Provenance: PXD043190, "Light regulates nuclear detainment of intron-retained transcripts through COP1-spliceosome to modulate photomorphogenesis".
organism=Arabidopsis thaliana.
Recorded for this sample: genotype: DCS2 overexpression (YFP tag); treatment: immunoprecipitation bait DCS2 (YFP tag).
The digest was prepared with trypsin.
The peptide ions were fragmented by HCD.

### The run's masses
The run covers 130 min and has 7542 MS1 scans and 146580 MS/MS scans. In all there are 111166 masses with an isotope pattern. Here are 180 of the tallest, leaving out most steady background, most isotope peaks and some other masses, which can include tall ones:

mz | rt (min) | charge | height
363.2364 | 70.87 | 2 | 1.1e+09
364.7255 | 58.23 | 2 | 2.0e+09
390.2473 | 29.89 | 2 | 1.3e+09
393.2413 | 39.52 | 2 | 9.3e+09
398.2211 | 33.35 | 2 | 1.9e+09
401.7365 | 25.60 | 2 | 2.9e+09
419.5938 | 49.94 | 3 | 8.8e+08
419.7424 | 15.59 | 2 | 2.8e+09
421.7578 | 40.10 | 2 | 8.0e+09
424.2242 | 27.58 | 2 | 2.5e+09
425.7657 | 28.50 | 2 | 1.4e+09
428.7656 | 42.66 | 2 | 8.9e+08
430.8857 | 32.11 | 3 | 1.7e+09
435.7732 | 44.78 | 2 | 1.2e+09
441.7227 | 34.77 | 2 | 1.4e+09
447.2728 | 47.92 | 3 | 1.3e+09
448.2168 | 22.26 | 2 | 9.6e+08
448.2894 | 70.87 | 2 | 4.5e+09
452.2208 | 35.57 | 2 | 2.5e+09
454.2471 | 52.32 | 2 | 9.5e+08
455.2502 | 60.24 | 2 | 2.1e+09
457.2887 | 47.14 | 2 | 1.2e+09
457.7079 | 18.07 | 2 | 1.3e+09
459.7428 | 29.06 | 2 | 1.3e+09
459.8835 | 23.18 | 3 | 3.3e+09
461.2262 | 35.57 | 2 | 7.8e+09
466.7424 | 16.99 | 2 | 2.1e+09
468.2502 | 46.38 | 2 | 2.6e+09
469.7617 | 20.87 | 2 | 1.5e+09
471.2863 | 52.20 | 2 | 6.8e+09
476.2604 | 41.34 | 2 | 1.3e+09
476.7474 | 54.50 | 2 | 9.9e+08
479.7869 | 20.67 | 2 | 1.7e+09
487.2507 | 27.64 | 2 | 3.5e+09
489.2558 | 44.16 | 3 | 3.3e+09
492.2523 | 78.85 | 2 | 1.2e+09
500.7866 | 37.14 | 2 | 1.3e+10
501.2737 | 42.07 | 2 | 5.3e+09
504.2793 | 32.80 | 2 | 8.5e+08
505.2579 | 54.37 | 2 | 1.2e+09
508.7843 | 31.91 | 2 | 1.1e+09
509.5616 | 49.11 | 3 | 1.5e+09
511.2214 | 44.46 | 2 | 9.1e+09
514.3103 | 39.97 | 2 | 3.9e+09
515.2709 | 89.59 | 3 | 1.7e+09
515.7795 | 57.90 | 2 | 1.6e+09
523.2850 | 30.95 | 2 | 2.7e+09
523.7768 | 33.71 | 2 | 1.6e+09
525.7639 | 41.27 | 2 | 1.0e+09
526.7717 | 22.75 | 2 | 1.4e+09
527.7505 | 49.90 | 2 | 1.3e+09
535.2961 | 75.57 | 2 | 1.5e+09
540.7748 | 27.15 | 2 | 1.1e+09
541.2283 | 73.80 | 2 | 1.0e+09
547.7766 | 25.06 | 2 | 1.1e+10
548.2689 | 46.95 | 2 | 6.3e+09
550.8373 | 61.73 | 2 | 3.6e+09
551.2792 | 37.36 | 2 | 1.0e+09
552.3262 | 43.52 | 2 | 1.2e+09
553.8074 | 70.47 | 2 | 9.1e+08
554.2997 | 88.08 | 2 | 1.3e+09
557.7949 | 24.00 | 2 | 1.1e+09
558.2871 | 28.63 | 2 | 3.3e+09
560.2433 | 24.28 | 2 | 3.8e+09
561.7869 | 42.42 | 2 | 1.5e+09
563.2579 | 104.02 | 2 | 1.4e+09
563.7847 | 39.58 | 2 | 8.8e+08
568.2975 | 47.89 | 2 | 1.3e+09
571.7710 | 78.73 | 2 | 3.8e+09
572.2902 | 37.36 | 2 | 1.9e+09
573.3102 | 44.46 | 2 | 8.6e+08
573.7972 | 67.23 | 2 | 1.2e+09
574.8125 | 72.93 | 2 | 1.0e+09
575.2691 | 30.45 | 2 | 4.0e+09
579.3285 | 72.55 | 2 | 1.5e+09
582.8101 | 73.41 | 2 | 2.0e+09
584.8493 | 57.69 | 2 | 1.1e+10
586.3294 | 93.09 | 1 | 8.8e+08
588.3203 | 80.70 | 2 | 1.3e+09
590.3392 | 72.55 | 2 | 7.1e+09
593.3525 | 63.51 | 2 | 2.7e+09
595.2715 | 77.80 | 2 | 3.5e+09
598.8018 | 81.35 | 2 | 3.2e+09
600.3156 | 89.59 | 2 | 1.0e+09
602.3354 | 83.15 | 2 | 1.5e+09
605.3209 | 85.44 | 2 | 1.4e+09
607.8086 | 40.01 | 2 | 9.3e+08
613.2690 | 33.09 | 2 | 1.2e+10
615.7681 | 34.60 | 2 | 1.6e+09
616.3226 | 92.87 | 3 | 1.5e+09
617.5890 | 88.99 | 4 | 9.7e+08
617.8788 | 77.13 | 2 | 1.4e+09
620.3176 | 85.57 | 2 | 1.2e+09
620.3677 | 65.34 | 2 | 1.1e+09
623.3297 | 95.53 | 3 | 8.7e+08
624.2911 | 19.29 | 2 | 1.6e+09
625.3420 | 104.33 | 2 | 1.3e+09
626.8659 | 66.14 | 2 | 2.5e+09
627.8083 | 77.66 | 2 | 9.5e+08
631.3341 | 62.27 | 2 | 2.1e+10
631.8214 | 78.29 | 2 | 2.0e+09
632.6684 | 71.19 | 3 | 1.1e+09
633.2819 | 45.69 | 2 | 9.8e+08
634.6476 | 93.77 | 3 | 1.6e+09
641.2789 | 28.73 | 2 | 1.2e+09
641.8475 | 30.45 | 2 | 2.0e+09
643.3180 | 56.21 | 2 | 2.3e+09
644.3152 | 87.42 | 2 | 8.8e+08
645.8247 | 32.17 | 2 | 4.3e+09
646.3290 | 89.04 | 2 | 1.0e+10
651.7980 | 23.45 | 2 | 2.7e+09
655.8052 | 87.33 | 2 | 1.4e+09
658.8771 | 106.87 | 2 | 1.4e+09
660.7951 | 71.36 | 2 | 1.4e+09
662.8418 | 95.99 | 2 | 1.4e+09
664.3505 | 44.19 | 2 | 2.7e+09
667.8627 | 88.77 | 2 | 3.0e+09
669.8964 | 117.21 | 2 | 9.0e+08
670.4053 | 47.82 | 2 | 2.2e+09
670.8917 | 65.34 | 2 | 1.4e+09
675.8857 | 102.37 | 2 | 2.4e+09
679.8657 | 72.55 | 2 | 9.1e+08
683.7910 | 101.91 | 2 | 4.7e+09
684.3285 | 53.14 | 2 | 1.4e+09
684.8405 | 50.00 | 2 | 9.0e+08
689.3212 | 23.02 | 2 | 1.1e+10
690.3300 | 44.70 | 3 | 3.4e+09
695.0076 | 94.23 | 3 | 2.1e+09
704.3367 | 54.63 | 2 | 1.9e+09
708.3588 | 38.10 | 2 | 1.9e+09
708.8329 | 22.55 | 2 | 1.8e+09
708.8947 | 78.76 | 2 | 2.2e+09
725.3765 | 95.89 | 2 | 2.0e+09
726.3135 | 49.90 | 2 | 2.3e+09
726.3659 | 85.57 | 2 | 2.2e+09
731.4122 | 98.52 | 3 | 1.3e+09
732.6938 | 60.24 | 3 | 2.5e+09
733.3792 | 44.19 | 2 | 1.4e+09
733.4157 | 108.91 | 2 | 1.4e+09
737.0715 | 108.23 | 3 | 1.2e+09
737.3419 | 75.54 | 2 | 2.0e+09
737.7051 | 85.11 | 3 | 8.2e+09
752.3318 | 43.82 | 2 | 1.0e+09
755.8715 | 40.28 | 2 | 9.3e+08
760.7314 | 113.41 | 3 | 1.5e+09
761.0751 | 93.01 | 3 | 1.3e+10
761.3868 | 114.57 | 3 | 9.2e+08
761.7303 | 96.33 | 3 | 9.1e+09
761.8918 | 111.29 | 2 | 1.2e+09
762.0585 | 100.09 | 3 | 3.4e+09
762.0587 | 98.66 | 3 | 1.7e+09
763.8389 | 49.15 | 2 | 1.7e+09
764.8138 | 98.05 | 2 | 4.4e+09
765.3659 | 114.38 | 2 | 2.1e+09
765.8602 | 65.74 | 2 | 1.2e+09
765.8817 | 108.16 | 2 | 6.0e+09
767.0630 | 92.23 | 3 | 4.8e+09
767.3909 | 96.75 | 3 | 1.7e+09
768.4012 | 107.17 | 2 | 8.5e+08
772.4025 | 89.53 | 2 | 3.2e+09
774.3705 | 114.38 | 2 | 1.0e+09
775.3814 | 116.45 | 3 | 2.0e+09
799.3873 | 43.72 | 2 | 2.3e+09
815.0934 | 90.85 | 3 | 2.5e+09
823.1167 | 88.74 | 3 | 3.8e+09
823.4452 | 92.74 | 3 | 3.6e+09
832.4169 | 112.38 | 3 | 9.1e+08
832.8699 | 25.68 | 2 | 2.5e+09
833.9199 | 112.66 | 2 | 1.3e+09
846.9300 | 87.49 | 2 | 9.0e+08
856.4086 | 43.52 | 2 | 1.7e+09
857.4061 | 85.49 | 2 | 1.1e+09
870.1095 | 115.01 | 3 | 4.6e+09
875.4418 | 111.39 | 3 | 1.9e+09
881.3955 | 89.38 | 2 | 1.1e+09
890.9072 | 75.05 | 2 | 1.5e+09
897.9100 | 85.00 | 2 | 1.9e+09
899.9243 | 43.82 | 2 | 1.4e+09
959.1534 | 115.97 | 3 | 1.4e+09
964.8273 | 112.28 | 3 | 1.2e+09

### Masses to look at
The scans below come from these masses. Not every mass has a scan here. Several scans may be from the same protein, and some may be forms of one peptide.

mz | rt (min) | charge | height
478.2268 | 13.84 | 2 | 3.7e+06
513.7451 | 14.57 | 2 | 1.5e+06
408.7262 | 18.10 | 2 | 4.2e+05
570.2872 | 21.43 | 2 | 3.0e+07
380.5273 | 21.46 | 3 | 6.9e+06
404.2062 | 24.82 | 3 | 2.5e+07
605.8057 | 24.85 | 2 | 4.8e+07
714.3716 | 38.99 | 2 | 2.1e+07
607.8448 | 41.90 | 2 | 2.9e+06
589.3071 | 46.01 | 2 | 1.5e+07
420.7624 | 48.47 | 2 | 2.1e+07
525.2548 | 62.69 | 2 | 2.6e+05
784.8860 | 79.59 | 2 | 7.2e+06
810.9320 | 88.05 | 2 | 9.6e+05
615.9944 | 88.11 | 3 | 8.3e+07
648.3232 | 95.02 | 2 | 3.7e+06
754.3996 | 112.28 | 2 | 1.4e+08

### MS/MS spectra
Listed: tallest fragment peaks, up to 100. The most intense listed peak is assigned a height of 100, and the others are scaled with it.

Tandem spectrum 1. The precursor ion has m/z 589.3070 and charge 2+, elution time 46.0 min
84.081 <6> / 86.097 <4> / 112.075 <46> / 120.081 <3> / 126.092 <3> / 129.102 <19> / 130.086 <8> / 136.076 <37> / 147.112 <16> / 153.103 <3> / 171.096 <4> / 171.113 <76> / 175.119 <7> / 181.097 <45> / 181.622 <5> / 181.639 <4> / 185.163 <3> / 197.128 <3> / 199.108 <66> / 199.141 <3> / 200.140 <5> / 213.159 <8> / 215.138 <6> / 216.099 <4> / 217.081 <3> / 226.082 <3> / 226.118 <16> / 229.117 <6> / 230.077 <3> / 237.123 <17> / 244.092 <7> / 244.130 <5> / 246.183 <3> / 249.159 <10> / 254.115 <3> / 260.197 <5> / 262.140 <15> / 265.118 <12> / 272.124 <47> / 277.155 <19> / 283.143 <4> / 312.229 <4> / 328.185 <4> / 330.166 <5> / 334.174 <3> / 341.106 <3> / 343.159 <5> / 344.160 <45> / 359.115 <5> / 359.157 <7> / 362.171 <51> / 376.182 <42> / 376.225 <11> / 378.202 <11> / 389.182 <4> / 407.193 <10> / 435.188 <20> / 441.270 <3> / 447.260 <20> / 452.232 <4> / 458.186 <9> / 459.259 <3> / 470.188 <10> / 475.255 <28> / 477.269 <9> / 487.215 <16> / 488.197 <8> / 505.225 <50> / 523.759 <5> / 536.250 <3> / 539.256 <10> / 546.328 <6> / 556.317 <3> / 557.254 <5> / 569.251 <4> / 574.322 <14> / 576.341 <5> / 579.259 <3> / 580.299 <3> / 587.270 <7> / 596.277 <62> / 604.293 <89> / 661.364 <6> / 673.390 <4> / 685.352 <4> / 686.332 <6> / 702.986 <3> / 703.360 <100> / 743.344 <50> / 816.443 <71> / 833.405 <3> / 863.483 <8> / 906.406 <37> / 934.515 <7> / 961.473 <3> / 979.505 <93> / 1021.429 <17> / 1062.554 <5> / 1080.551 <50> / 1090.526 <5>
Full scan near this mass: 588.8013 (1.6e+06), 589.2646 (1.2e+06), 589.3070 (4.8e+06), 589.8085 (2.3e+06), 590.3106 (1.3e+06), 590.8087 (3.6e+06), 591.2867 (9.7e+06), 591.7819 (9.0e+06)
Peptide: PTYLVVENDK (0.99)
From: Cytochrome b6-f complex iron-sulfur subunit, chloroplastic (petC, Q9ZR03)
Fragment matches:
y1 +K: 147.11
y2 +D: 262.14
y3 +N: 376.18
y4 +E: 505.23
y5 +V: 604.29
y6 +V: 703.36
y7 +L: 816.44
y8 +Y: 979.51
y9 +T: 1080.55
b2 +PT: 199.11
b3 +Y: 362.17
b4 +L: 475.26
b5 +V: 574.32
b6 +V: 673.39
y1-H2O: 129.10
y1-NH3: 130.09
y2-H2O: 244.13
y3-NH3: 359.16
y4-H2O: 487.22
y4-NH3: 488.20
y5-NH3: 587.27
y6-H2O: 685.35
y6-NH3: 686.33
y9-H2O: 1062.55
b2-H2O: 181.10
b3-H2O: 344.16
b5-H2O: 556.32
a2: 171.11
a3: 334.17
a4: 447.26
a5: 546.33
p-H2O 2+: 580.30
internal-LV-CO: 185.16
internal-LV: 213.16
internal-EN-CO: 216.10
internal-EN-H2O: 226.08
internal-VE: 229.12
internal-ND: 230.08
internal-TY-CO: 237.12
internal-EN: 244.09
internal-YL-CO: 249.16
internal-TY: 265.12
internal-YL: 277.16
internal-LVV: 312.23
internal-VVE: 328.19
internal-VEN: 343.16
internal-YLV: 376.23
internal-TYL: 378.20
internal-LVVE: 441.27
internal-VEND: 458.19
internal-TYLV: 477.27
immonium K-NH3: 84.08
immonium L/I: 86.10
immonium Y: 136.08

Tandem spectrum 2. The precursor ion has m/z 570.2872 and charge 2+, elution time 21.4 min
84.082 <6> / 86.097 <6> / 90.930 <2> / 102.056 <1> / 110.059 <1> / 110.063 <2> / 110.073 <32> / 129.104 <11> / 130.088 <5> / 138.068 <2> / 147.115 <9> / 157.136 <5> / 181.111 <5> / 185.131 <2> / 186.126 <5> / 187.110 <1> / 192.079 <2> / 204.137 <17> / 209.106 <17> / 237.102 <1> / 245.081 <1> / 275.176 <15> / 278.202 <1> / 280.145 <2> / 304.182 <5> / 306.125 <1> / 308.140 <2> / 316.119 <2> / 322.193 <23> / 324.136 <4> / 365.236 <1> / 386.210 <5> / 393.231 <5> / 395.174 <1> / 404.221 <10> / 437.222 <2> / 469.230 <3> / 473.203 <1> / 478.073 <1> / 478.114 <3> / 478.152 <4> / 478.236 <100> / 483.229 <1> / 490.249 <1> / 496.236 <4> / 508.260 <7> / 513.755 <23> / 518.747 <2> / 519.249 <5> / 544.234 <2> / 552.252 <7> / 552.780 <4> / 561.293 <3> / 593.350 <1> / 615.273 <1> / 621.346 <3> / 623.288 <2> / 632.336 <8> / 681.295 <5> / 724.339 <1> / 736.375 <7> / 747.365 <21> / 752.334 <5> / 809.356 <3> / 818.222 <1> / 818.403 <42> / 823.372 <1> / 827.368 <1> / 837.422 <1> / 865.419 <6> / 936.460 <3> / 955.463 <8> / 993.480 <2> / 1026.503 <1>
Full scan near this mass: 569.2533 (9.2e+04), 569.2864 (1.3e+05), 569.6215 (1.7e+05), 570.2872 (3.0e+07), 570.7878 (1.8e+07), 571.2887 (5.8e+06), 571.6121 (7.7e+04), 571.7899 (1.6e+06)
Peptide: LAHADIDEAGK (0.99)
From: Cytochrome b6-f complex iron-sulfur subunit, chloroplastic (petC, Q9ZR03)
Fragment matches:
y1 +K: 147.12
y2 +G: 204.14
y3 +A: 275.18
y4 +E: 404.22
y5 +D: 519.25
y6 +I: 632.34
y7 +D: 747.37
y8 +A: 818.40
y9 +H: 955.46
y9 2+: 478.24
y10 +A: 1026.50
y10 2+: 513.76
b2 +LA: 185.13
b3 +H: 322.19
b4 +A: 393.23
b5 +D: 508.26
b6 +I: 621.35
b7 +D: 736.38
b8 +E: 865.42
b9 +A: 936.46
b10 +G: 993.48
y1-H2O: 129.10
y1-NH3: 130.09
y2-H2O: 186.13
y2-NH3: 187.11
y4-H2O: 386.21
y9-H2O 2+: 469.23
b3-H2O: 304.18
b5-H2O: 490.25
a2: 157.14
a4: 365.24
a6: 593.35
a8: 837.42
p-H2O 2+: 561.29
internal-AH-CO: 181.11
internal-AH: 209.11
internal-DE: 245.08
internal-AHA: 280.15
internal-DEA: 316.12
internal-HAD: 324.14
internal-AHAD: 395.17
internal-HADI: 437.22
immonium K-NH3: 84.08
immonium L/I: 86.10
immonium E: 102.06
immonium H: 110.07

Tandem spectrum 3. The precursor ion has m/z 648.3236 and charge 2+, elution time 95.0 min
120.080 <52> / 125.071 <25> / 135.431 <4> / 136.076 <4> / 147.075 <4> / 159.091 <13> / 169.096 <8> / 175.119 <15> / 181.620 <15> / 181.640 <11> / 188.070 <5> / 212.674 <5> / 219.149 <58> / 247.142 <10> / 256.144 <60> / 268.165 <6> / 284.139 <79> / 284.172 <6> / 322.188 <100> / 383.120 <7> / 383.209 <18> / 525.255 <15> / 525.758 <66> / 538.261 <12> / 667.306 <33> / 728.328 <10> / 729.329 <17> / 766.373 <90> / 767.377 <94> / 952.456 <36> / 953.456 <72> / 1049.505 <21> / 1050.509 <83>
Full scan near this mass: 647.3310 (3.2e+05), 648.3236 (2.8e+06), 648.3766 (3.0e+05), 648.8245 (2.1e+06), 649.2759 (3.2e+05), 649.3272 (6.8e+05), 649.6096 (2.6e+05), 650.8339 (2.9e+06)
Peptide: FVPWVETDFR (0.99)
From: Cytochrome b6-f complex iron-sulfur subunit, chloroplastic (petC, Q9ZR03)
Fragment matches:
y1 +R: 175.12
y2 +F: 322.19
y4 +TD: 538.26
y5 +E: 667.31
y6 +V: 766.37
y7 +W: 952.46
y8 +P: 1049.51
y8 2+: 525.26
b2 +FV: 247.14
a2: 219.15
internal-PW-CO: 256.14
internal-PW: 284.14
internal-VPW: 383.21
internal-PWVETD: 728.33
immonium F: 120.08
immonium W: 159.09

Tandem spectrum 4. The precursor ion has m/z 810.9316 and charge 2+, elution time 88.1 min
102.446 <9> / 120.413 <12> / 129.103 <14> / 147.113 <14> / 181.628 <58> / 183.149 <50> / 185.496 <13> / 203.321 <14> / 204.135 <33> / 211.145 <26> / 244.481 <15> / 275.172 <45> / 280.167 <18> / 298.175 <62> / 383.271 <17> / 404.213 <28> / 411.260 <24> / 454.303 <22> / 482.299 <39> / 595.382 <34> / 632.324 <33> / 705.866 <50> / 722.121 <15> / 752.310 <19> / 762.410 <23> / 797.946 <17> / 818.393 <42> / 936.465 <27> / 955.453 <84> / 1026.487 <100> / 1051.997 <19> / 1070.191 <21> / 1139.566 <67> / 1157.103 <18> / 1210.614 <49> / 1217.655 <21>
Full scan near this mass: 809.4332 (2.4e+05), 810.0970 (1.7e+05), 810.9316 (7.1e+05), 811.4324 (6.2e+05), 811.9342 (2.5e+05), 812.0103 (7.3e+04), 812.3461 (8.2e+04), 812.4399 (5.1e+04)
Relative to scan 2, the neutral mass is about 481.29 Da heavier. Shared peaks include that scan's y1, y2, y3, y4, y6, y8, y9 and y10. Moved by the same mass: that scan's b7 to 1217.66 (b12 here).
Peptide: PLSLALAHADIDEAGK (0.99)
From: Cytochrome b6-f complex iron-sulfur subunit, chloroplastic (petC, Q9ZR03)
Fragment matches:
y1 +K: 147.11
y2 +G: 204.14
y3 +A: 275.17
y4 +E: 404.21
y6 +ID: 632.32
y8 +AD: 818.39
y9 +H: 955.45
y10 +A: 1026.49
y11 +L: 1139.57
y12 +A: 1210.61
y14 2+ +SL: 705.87
y15 2+ +L: 762.41
b2 +PL: 211.15
b3 +S: 298.18
b4 +L: 411.26
b5 +A: 482.30
b6 +L: 595.38
b12: 1217.66
y1-H2O: 129.10
b3-H2O: 280.17
a2: 183.15
a5: 454.30

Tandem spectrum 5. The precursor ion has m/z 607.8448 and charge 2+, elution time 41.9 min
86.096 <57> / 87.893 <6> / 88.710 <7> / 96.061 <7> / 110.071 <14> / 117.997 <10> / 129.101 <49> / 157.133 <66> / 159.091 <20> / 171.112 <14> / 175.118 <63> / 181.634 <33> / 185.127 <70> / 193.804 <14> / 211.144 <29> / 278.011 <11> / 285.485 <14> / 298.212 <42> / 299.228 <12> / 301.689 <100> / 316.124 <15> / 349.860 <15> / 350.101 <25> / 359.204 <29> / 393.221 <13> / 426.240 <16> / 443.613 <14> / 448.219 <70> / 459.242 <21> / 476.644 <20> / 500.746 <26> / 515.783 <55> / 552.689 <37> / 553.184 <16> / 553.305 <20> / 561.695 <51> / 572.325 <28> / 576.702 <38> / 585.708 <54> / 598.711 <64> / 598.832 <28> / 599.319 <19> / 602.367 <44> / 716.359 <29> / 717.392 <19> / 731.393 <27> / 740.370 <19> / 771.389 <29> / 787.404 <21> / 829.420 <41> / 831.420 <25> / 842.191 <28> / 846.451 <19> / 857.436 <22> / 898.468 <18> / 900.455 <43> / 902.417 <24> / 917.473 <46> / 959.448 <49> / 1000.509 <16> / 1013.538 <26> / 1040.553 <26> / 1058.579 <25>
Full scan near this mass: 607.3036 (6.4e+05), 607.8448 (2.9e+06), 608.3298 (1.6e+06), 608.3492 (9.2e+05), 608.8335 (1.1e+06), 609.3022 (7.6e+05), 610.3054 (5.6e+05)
Peptide: ALLAEDASLRR (0.99)
From: Succinate dehydrogenase subunit 7A, mitochondrial (SDH7A, Q9C5E8)
Fragment matches:
y1 +R: 175.12
y5: 602.37
y5 2+: 301.69
y6 +D: 717.39
y6 2+: 359.20
y7 +E: 846.45
y8 +A: 917.47
y8 2+: 459.24
y9 2+ +L: 515.78
y10 2+ +L: 572.33
b2 +AL: 185.13
b3 +L: 298.21
b8: 771.39
b10 +LR: 1040.55
y7-NH3: 829.42
y8-NH3: 900.46
y9-NH3: 1013.54
a2: 157.13
p-H2O 2+: 598.83
p-NH3 2+: 599.32
immonium L/I: 86.10

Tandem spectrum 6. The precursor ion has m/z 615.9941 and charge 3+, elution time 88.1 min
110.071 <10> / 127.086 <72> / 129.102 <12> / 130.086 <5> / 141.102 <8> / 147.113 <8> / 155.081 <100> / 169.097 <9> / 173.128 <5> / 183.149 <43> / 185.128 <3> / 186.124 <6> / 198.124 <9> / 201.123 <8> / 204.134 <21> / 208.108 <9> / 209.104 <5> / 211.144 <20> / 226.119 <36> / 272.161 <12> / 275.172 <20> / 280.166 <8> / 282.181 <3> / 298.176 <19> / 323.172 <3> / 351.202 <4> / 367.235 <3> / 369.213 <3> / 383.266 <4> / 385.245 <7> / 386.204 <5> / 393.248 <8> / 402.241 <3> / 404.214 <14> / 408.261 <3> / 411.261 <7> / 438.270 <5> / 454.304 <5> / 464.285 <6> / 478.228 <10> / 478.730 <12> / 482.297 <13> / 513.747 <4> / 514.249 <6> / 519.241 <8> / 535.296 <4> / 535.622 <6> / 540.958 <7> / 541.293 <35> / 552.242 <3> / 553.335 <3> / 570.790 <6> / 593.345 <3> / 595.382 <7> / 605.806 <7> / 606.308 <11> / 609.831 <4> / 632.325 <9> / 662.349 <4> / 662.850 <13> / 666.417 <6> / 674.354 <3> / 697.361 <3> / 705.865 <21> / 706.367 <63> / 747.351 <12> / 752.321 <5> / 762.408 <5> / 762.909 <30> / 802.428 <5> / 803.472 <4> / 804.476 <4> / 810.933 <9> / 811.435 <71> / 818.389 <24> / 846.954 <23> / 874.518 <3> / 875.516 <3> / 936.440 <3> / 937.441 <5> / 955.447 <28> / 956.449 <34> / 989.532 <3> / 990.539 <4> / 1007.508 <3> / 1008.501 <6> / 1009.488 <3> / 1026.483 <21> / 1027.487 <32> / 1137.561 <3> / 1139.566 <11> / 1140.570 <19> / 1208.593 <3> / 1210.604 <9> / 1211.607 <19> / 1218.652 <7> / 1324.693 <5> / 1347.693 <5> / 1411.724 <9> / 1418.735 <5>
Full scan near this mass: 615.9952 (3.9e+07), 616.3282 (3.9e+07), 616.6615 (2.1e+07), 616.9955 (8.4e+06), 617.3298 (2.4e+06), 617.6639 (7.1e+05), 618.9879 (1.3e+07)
Relative to scan 4, the neutral mass is about 225.11 Da heavier. Recurring here: that scan's y6, y8, y9, y10, y11, y12, y14 2+ and y15 2+.
Peptide: GPAPLSLALAHADIDEAGK (0.99)
From: Cytochrome b6-f complex iron-sulfur subunit, chloroplastic (petC, Q9ZR03)
Fragment matches:
y1 +K: 147.11
y2 +G: 204.13
y3 +A: 275.17
y4 +E: 404.21
y5 +D: 519.24
y6 +I: 632.33
y7 +D: 747.35
y8 +A: 818.39
y9 +H: 955.45
y9 2+: 478.23
y10 +A: 1026.48
y10 2+: 513.75
y11 +L: 1139.57
y12 +A: 1210.60
y12 2+: 605.81
y13 2+ +L: 662.35
y14 2+ +S: 705.87
y15 2+ +L: 762.41
y16 2+ +P: 810.93
y16 3+: 540.96
b2 +GP: 155.08
b3 +A: 226.12
b4 +P: 323.17
y1-H2O: 129.10
y1-NH3: 130.09
y2-H2O: 186.12
y4-H2O: 386.20
y9-H2O: 937.44
b3-H2O: 208.11
a2: 127.09
a3: 198.12
internal-PA-CO: 141.10
internal-PA: 169.10
internal-LS-CO: 173.13
internal-PL-CO: 183.15
internal-LA: 185.13
internal-LS: 201.12
internal-AH: 209.10
internal-PL: 211.14
internal-SLA: 272.16
internal-PLS-H2O: 280.17
internal-APL: 282.18
internal-PLS: 298.18
internal-APLS: 369.21
internal-LSLA: 385.25
internal-PLSL: 411.26
internal-PLSLA: 482.30
internal-PLSLAL: 595.38
immonium H: 110.07
y9 2+ 13C: 478.73

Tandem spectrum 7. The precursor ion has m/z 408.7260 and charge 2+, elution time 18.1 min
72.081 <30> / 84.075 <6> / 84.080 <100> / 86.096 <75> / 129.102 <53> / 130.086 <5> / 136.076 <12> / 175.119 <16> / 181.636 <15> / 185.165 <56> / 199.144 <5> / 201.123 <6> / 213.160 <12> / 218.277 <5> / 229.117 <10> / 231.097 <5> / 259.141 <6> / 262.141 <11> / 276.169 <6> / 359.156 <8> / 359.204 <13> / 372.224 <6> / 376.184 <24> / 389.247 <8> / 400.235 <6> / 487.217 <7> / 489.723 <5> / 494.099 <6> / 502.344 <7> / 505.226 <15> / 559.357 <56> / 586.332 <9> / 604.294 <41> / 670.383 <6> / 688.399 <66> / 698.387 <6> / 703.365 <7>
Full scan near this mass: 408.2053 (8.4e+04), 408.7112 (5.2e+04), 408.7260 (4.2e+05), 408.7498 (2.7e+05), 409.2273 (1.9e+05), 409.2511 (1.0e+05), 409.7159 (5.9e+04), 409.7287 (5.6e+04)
Against scan 1, the neutral mass is about 361.16 Da lighter. Shared peaks include that scan's y2, y3, y4, y5 and y6. Shifted by that mass: scan 1's b5 to 213.16 (b2 here).
Peptide: LVVENDK (0.99)
From: Cytochrome b6-f complex iron-sulfur subunit, chloroplastic (petC, Q9ZR03)
Fragment matches:
y2 +DK: 262.14
y3 +N: 376.18
y4 +E: 505.23
y5 +V: 604.29
y6 +V: 703.37
b2 +LV: 213.16
y1-H2O: 129.10
y1-NH3: 130.09
y3-NH3: 359.16
y4-H2O: 487.22
a2: 185.17
immonium V: 72.08
immonium K-NH3: 84.08
immonium L/I: 86.10

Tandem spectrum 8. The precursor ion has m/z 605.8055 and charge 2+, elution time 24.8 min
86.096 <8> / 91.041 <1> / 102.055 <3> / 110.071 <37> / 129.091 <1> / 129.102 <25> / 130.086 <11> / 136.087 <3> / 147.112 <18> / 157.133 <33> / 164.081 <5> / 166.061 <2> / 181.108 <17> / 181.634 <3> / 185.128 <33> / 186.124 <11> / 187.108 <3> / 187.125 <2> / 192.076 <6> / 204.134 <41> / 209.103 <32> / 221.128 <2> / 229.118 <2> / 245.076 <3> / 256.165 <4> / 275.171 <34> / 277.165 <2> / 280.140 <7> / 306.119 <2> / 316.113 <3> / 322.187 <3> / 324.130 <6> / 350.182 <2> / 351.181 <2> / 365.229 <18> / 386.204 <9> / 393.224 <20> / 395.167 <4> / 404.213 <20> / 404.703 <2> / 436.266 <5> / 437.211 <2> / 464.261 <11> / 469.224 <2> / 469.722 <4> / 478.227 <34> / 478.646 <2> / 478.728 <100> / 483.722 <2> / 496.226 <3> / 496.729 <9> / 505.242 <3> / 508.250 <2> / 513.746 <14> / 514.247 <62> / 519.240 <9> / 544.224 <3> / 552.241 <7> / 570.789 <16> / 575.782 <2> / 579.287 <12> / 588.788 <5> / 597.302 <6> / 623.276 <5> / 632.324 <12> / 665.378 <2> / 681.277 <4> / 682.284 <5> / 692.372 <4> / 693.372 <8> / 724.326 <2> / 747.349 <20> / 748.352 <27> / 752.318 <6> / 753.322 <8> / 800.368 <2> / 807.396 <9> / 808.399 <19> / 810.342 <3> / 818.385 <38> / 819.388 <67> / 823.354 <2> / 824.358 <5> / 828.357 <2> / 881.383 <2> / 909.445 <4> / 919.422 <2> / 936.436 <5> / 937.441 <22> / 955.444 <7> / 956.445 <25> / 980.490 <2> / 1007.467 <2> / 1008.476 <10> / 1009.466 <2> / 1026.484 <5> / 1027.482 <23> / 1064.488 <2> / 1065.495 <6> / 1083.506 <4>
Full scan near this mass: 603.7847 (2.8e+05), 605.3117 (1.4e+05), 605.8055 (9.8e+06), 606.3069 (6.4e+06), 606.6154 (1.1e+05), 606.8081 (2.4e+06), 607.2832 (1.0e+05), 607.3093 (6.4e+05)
Relative to scan 2, the neutral mass is about 71.04 Da heavier. The peaks in common include that scan's y5, y6, y7, y8, y9, y9 2+, y10 and y10 2+. Moved by the same mass: that scan's b2 to 256.17 (b3 here), b3 to 393.22 (b4 here), b4 to 464.26 (b5 here), b5 to 579.29 (b6 here), b6 to 692.37 (b7 here).
Peptide: ALAHADIDEAGK (0.99)
From: Cytochrome b6-f complex iron-sulfur subunit, chloroplastic (petC, Q9ZR03)
Fragment matches:
y1 +K: 147.11
y2 +G: 204.13
y3 +A: 275.17
y4 +E: 404.21
y5 +D: 519.24
y6 +I: 632.32
y7 +D: 747.35
y8 +A: 818.39
y9 +H: 955.44
y9 2+: 478.23
y10 +A: 1026.48
y10 2+: 513.75
b2 +AL: 185.13
b3 +A: 256.17
b4 +H: 393.22
b5 +A: 464.26
b6 +D: 579.29
b7 +I: 692.37
b8 +D: 807.40
b9 +E: 936.44
y1-H2O: 129.10
y1-NH3: 130.09
y2-H2O: 186.12
y2-NH3: 187.11
y4-H2O: 386.20
y9-H2O: 937.44
y9-H2O 2+: 469.22
y10-H2O: 1008.48
y10-NH3: 1009.47
a2: 157.13
a4: 365.23
a5: 436.27
internal-AH-CO: 181.11
internal-AH: 209.10
internal-DI: 229.12
internal-DE: 245.08
internal-AHA: 280.14
internal-DEA: 316.11
internal-LAH: 322.19
internal-HAD: 324.13
internal-AHAD: 395.17
internal-HADI: 437.21
immonium L/I: 86.10
immonium E: 102.06
immonium H: 110.07
y2-H2O 13C: 187.13

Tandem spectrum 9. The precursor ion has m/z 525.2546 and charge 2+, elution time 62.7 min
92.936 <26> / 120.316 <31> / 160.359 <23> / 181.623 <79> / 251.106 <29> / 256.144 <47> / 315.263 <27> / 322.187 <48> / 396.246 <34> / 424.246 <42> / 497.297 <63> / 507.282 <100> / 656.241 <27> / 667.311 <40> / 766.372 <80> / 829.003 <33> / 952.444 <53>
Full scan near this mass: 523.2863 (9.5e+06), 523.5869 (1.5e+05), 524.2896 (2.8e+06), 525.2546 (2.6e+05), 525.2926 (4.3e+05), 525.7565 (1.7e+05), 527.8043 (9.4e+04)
Compared with scan 3, the neutral mass is about 246.14 Da lighter. Recurring here: scan 3's y2, y5, y6 and y7.
Peptide: PWVETDFR (0.99)
From: Cytochrome b6-f complex iron-sulfur subunit, chloroplastic (petC, Q9ZR03)
Fragment matches:
y2 +FR: 322.19
y5 +ETD: 667.31
y6 +V: 766.37
y7 +W: 952.44
a2: 256.14

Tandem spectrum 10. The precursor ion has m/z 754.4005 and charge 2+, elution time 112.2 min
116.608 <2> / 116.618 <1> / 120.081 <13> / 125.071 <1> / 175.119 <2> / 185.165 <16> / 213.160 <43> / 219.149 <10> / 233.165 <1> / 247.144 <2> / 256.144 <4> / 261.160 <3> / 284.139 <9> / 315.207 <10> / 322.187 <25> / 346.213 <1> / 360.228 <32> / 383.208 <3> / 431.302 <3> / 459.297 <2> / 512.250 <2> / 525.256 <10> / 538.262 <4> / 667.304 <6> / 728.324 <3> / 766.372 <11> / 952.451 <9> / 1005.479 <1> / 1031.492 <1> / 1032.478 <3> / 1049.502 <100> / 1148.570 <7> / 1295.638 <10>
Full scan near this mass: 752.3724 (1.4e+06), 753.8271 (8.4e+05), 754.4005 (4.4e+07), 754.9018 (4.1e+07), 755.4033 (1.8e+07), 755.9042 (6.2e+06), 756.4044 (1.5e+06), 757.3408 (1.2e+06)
Relative to scan 3, the neutral mass is about 212.15 Da heavier. Recurring here: scan 3's y1, y2, y4, y5, y6, y7, y8 and y8 2+. Moved by the same mass: that scan's b2 to 459.30 (b4 here).
Peptide: VLFVPWVETDFR (0.99)
From: Cytochrome b6-f complex iron-sulfur subunit, chloroplastic (petC, Q9ZR03)
Fragment matches:
y1 +R: 175.12
y2 +F: 322.19
y4 +TD: 538.26
y5 +E: 667.30
y6 +V: 766.37
y7 +W: 952.45
y8 +P: 1049.50
y8 2+: 525.26
y9 +V: 1148.57
y10 +F: 1295.64
b2 +VL: 213.16
b3 +F: 360.23
b4 +V: 459.30
y8-H2O: 1031.49
y8-NH3: 1032.48
a2: 185.17
a4: 431.30
internal-FV-CO: 219.15
internal-LF-CO: 233.17
internal-FV: 247.14
internal-PW-CO: 256.14
internal-LF: 261.16
internal-PW: 284.14
internal-VPW: 383.21
internal-PWVE: 512.25
internal-PWVETD: 728.32
immonium F: 120.08

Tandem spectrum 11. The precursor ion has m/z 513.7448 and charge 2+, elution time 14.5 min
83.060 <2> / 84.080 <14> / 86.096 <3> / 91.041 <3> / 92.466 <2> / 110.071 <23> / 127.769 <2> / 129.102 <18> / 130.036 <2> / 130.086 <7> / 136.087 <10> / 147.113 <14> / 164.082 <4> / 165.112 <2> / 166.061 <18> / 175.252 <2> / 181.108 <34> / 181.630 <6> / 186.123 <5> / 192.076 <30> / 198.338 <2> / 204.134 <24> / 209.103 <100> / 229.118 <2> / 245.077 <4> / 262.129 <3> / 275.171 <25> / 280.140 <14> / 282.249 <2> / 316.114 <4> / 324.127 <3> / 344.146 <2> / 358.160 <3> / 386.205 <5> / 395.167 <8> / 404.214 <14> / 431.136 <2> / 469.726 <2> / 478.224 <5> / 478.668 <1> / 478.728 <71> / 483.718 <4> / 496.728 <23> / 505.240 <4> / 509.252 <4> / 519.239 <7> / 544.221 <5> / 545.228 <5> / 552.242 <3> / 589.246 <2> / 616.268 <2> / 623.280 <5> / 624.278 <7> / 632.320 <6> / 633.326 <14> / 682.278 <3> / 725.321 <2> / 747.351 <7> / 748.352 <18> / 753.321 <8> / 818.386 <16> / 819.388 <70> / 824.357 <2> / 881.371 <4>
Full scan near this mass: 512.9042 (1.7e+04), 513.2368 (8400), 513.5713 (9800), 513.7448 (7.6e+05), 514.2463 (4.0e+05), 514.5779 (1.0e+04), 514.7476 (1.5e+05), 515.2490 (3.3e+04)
Relative to scan 2, the neutral mass is about 113.08 Da lighter. Shared peaks include scan 2's y2, y3, y4, y5, y6, y7, y8 and y9 2+. Moved by the same mass: that scan's b3 to 209.10 (b2 here), b4 to 280.14 (b3 here), b5 to 395.17 (b4 here), b7 to 623.28 (b6 here).
Peptide: AHADIDEAGK (0.99)
From: Cytochrome b6-f complex iron-sulfur subunit, chloroplastic (petC, Q9ZR03)
Fragment matches:
y1 +K: 147.11
y2 +G: 204.13
y3 +A: 275.17
y4 +E: 404.21
y5 +D: 519.24
y6 +I: 632.32
y7 +D: 747.35
y8 +A: 818.39
y9 2+ +H: 478.22
b2 +AH: 209.10
b3 +A: 280.14
b4 +D: 395.17
b6 +ID: 623.28
y1-H2O: 129.10
y1-NH3: 130.09
y2-H2O: 186.12
y4-H2O: 386.21
b3-H2O: 262.13
a2: 181.11
internal-DI: 229.12
internal-DE: 245.08
internal-DEA: 316.11
internal-HAD: 324.13
internal-DID: 344.15
internal-IDE: 358.16
immonium K-NH3: 84.08
immonium L/I: 86.10
immonium H: 110.07

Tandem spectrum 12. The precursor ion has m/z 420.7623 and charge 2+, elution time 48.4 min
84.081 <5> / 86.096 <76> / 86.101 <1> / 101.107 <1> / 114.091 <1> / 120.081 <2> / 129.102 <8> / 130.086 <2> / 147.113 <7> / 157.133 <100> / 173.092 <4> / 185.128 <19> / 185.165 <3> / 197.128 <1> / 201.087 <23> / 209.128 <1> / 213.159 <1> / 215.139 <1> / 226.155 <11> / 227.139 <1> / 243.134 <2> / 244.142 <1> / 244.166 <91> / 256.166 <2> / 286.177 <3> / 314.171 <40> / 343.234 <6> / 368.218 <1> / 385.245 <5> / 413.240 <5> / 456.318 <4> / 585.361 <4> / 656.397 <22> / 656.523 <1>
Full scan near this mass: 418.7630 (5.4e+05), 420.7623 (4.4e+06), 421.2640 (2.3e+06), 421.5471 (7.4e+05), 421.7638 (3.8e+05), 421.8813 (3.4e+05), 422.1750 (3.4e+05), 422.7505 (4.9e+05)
Peptide: AIAELVPK (0.99)
From: Clathrin light chain 2 (CLC2, O04209)
Fragment matches:
y1 +K: 147.11
y2 +P: 244.17
y3 +V: 343.23
y4 +L: 456.32
y5 +E: 585.36
y6 +A: 656.40
y7 2+ +I: 385.25
b2 +AI: 185.13
b3 +A: 256.17
y1-H2O: 129.10
y1-NH3: 130.09
y2-H2O: 226.16
y2-NH3: 227.14
a2: 157.13
internal-AE-CO: 173.09
internal-LV-CO: 185.17
internal-VP: 197.13
internal-AE: 201.09
internal-LV: 213.16
internal-EL-CO: 215.14
internal-EL: 243.13
internal-IAE: 314.17
internal-AELV: 413.24
immonium K-NH3: 84.08
immonium L/I: 86.10
immonium K: 101.11

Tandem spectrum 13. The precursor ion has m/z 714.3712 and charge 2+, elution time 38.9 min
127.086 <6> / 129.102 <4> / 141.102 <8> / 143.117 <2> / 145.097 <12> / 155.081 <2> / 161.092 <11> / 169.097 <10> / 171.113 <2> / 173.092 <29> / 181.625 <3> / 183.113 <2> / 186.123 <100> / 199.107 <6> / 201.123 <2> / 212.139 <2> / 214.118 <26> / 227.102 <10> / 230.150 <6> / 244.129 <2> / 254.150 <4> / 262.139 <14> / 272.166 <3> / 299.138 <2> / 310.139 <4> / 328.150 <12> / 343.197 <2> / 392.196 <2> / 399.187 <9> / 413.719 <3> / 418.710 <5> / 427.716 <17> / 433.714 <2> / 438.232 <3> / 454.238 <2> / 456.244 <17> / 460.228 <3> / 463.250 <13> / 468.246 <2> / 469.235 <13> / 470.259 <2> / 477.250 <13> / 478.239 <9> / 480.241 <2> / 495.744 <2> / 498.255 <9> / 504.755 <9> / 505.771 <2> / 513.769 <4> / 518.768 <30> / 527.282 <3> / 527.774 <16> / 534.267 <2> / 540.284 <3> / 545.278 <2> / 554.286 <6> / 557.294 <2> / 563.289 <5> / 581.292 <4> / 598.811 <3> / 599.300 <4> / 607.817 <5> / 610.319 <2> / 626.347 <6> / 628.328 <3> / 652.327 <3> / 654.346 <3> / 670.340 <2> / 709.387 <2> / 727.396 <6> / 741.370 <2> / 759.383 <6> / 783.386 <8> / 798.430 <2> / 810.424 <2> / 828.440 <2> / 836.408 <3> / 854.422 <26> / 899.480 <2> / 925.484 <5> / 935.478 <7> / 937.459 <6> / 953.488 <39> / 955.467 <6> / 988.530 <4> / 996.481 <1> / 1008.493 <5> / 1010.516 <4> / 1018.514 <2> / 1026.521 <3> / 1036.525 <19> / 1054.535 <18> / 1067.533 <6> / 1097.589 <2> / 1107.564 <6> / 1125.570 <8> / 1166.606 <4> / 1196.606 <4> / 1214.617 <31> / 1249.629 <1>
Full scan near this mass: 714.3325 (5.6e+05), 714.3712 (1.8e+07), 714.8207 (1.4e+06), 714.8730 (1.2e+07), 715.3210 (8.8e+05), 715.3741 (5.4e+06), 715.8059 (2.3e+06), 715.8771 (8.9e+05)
Peptide: NVPETKPTEAVTAA (0.99)
From: Clathrin light chain 2 (CLC2, O04209)
Fragment matches:
y2 +AA: 161.09
y3 +T: 262.14
y8: 759.38
y10 +TK: 988.53
y12 +PE: 1214.62
y12 2+: 607.82
b2 +NV: 214.12
b9: 996.48
b10 +A: 1067.53
b10 2+: 534.27
b11 +V: 1166.61
y3-H2O: 244.13
y4-H2O: 343.20
y8-H2O: 741.37
y12-H2O: 1196.61
y12-H2O 2+: 598.81
y12-NH3 2+: 599.30
b6-NH3: 652.33
b12-H2O: 1249.63
a2: 186.12
internal-PET-H2O: 310.14
internal-PET: 328.15
internal-PTEA: 399.19
internal-PETK: 456.24
internal-PTEAV: 498.26
internal-PETKPT: 654.35

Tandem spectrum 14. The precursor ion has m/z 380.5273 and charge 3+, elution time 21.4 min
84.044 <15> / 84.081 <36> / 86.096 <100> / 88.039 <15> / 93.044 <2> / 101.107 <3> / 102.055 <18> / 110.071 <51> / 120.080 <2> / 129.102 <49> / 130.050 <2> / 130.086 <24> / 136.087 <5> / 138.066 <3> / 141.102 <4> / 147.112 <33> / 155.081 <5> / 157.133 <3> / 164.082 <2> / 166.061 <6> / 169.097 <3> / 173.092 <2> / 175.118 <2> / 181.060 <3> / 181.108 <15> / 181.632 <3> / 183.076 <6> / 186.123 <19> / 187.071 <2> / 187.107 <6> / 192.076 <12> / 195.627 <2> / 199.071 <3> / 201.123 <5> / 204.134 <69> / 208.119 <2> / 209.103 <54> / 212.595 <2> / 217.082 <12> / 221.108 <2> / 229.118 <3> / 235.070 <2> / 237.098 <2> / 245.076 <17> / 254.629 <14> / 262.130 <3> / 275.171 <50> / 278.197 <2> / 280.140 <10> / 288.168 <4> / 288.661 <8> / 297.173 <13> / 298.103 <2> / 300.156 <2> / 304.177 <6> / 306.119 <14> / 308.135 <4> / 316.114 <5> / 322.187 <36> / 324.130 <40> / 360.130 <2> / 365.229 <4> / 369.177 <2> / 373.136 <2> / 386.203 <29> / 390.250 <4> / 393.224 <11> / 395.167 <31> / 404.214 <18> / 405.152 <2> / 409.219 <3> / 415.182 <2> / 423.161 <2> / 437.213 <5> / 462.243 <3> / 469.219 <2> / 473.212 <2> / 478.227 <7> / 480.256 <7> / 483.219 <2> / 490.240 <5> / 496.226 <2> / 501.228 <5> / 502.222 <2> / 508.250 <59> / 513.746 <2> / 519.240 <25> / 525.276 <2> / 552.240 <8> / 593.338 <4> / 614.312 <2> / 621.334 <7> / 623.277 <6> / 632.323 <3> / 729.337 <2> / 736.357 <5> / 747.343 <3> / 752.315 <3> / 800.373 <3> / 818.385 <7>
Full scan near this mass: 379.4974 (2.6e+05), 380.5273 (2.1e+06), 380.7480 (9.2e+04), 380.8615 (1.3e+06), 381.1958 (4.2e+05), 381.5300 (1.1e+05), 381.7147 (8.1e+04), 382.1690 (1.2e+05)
Same neutral mass as scan 2, in a different charge state and at about the same time. Recurring here: that scan's y2, y3, y4, y5, y6, y8, y9 2+ and y10 2+.
Peptide: LAHADIDEAGK (0.99)
From: Cytochrome b6-f complex iron-sulfur subunit, chloroplastic (petC, Q9ZR03)
Fragment matches:
y1 +K: 147.11
y2 +G: 204.13
y3 +A: 275.17
y4 +E: 404.21
y5 +D: 519.24
y6 +I: 632.32
y7 +D: 747.34
y8 +A: 818.39
y9 2+ +H: 478.23
y10 2+ +A: 513.75
b3 +LAH: 322.19
b4 +A: 393.22
b5 +D: 508.25
b5 2+: 254.63
b6 +I: 621.33
b7 +D: 736.36
y1-H2O: 129.10
y1-NH3: 130.09
y2-H2O: 186.12
y2-NH3: 187.11
y4-H2O: 386.20
y5-H2O: 501.23
y6-H2O: 614.31
y7-H2O: 729.34
y8-H2O: 800.37
y9-H2O 2+: 469.22
b3-H2O: 304.18
b5-H2O: 490.24
a2: 157.13
a4: 365.23
a5: 480.26
a6: 593.34
internal-AH-CO: 181.11
internal-AD: 187.07
internal-DI-CO: 201.12
internal-AH: 209.10
internal-DE-CO: 217.08
internal-DI: 229.12
internal-DE: 245.08
internal-AHA: 280.14
internal-DEA-H2O: 298.10
internal-ADI: 300.16
internal-DEA: 316.11
internal-HAD: 324.13
internal-DEAG: 373.14
internal-AHAD: 395.17
internal-ADID: 415.18
internal-HADI: 437.21
immonium E-H2O: 84.04
immonium K-NH3: 84.08
immonium L/I: 86.10
immonium D: 88.04
immonium K: 101.11
immonium E: 102.06
immonium H: 110.07

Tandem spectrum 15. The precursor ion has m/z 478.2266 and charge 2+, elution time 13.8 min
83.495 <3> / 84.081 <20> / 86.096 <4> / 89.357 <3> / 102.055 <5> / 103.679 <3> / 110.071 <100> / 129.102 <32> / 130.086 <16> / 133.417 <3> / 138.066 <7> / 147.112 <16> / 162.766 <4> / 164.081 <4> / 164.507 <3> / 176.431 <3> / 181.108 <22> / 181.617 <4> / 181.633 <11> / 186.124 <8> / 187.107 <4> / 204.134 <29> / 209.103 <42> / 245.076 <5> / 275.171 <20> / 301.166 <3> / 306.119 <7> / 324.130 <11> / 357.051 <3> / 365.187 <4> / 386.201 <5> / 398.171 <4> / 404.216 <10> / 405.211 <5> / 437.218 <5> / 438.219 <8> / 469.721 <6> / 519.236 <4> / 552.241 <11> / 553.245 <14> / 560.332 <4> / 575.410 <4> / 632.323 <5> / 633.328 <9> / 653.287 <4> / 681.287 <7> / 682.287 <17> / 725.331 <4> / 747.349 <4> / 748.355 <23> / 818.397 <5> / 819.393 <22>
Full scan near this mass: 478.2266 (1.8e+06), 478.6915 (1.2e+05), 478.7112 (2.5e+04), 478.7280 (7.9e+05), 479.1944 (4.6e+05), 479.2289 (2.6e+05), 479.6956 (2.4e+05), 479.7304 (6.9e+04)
Relative to scan 11, this peptide measures about 71.04 Da lighter. Recurring here: that scan's y1, y2, y3, y4, y5, y6, y7 and y8. Moved by the same mass: scan 11's b3 to 209.10 (b2 here), b4 to 324.13 (b3 here), b6 to 552.24 (b5 here).
Peptide: HADIDEAGK (0.99)
From: Cytochrome b6-f complex iron-sulfur subunit, chloroplastic (petC, Q9ZR03)
Fragment matches:
y1 +K: 147.11
y2 +G: 204.13
y3 +A: 275.17
y4 +E: 404.22
y5 +D: 519.24
y6 +I: 632.32
y7 +D: 747.35
y8 +A: 818.40
b2 +HA: 209.10
b3 +D: 324.13
b4 +I: 437.22
b5 +D: 552.24
b6 +E: 681.29
y1-H2O: 129.10
y1-NH3: 130.09
y2-H2O: 186.12
y2-NH3: 187.11
y4-H2O: 386.20
b3-H2O: 306.12
a2: 181.11
a6: 653.29
internal-DE: 245.08
immonium K-NH3: 84.08
immonium L/I: 86.10
immonium E: 102.06
immonium H: 110.07

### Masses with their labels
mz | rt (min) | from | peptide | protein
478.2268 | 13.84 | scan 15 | HADIDEAGK | petC
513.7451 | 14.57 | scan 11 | AHADIDEAGK | petC
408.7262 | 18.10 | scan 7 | LVVENDK | petC
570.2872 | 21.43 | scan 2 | LAHADIDEAGK | petC
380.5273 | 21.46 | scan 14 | LAHADIDEAGK | petC
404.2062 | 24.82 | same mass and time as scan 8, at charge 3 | ALAHADIDEAGK | petC
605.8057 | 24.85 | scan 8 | ALAHADIDEAGK | petC
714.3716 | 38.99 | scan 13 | NVPETKPTEAVTAA | CLC2
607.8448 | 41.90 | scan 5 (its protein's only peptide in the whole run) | ALLAEDASLRR | SDH7A (rests on one peptide)
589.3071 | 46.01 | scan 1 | PTYLVVENDK | petC
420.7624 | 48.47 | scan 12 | AIAELVPK | CLC2
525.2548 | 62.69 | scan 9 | PWVETDFR | petC
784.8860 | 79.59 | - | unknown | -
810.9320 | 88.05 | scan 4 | PLSLALAHADIDEAGK | petC
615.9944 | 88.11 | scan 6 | GPAPLSLALAHADIDEAGK | petC
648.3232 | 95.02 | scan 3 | FVPWVETDFR | petC
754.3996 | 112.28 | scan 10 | VLFVPWVETDFR | petC

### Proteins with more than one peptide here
- Scans 1, 2, 3, 4, 6, 7, 8, 9, 10, 11, 14 and 15: 11 peptides of Cytochrome b6-f complex iron-sulfur subunit, chloroplastic (petC, Q9ZR03). These scans cover residues 137-146 and 191-221 of its 229 residues.
- Scans 12 and 13: 2 peptides of Clathrin light chain 2 (CLC2, O04209). These scans cover residues 167-174 and 245-258 of its 258 residues.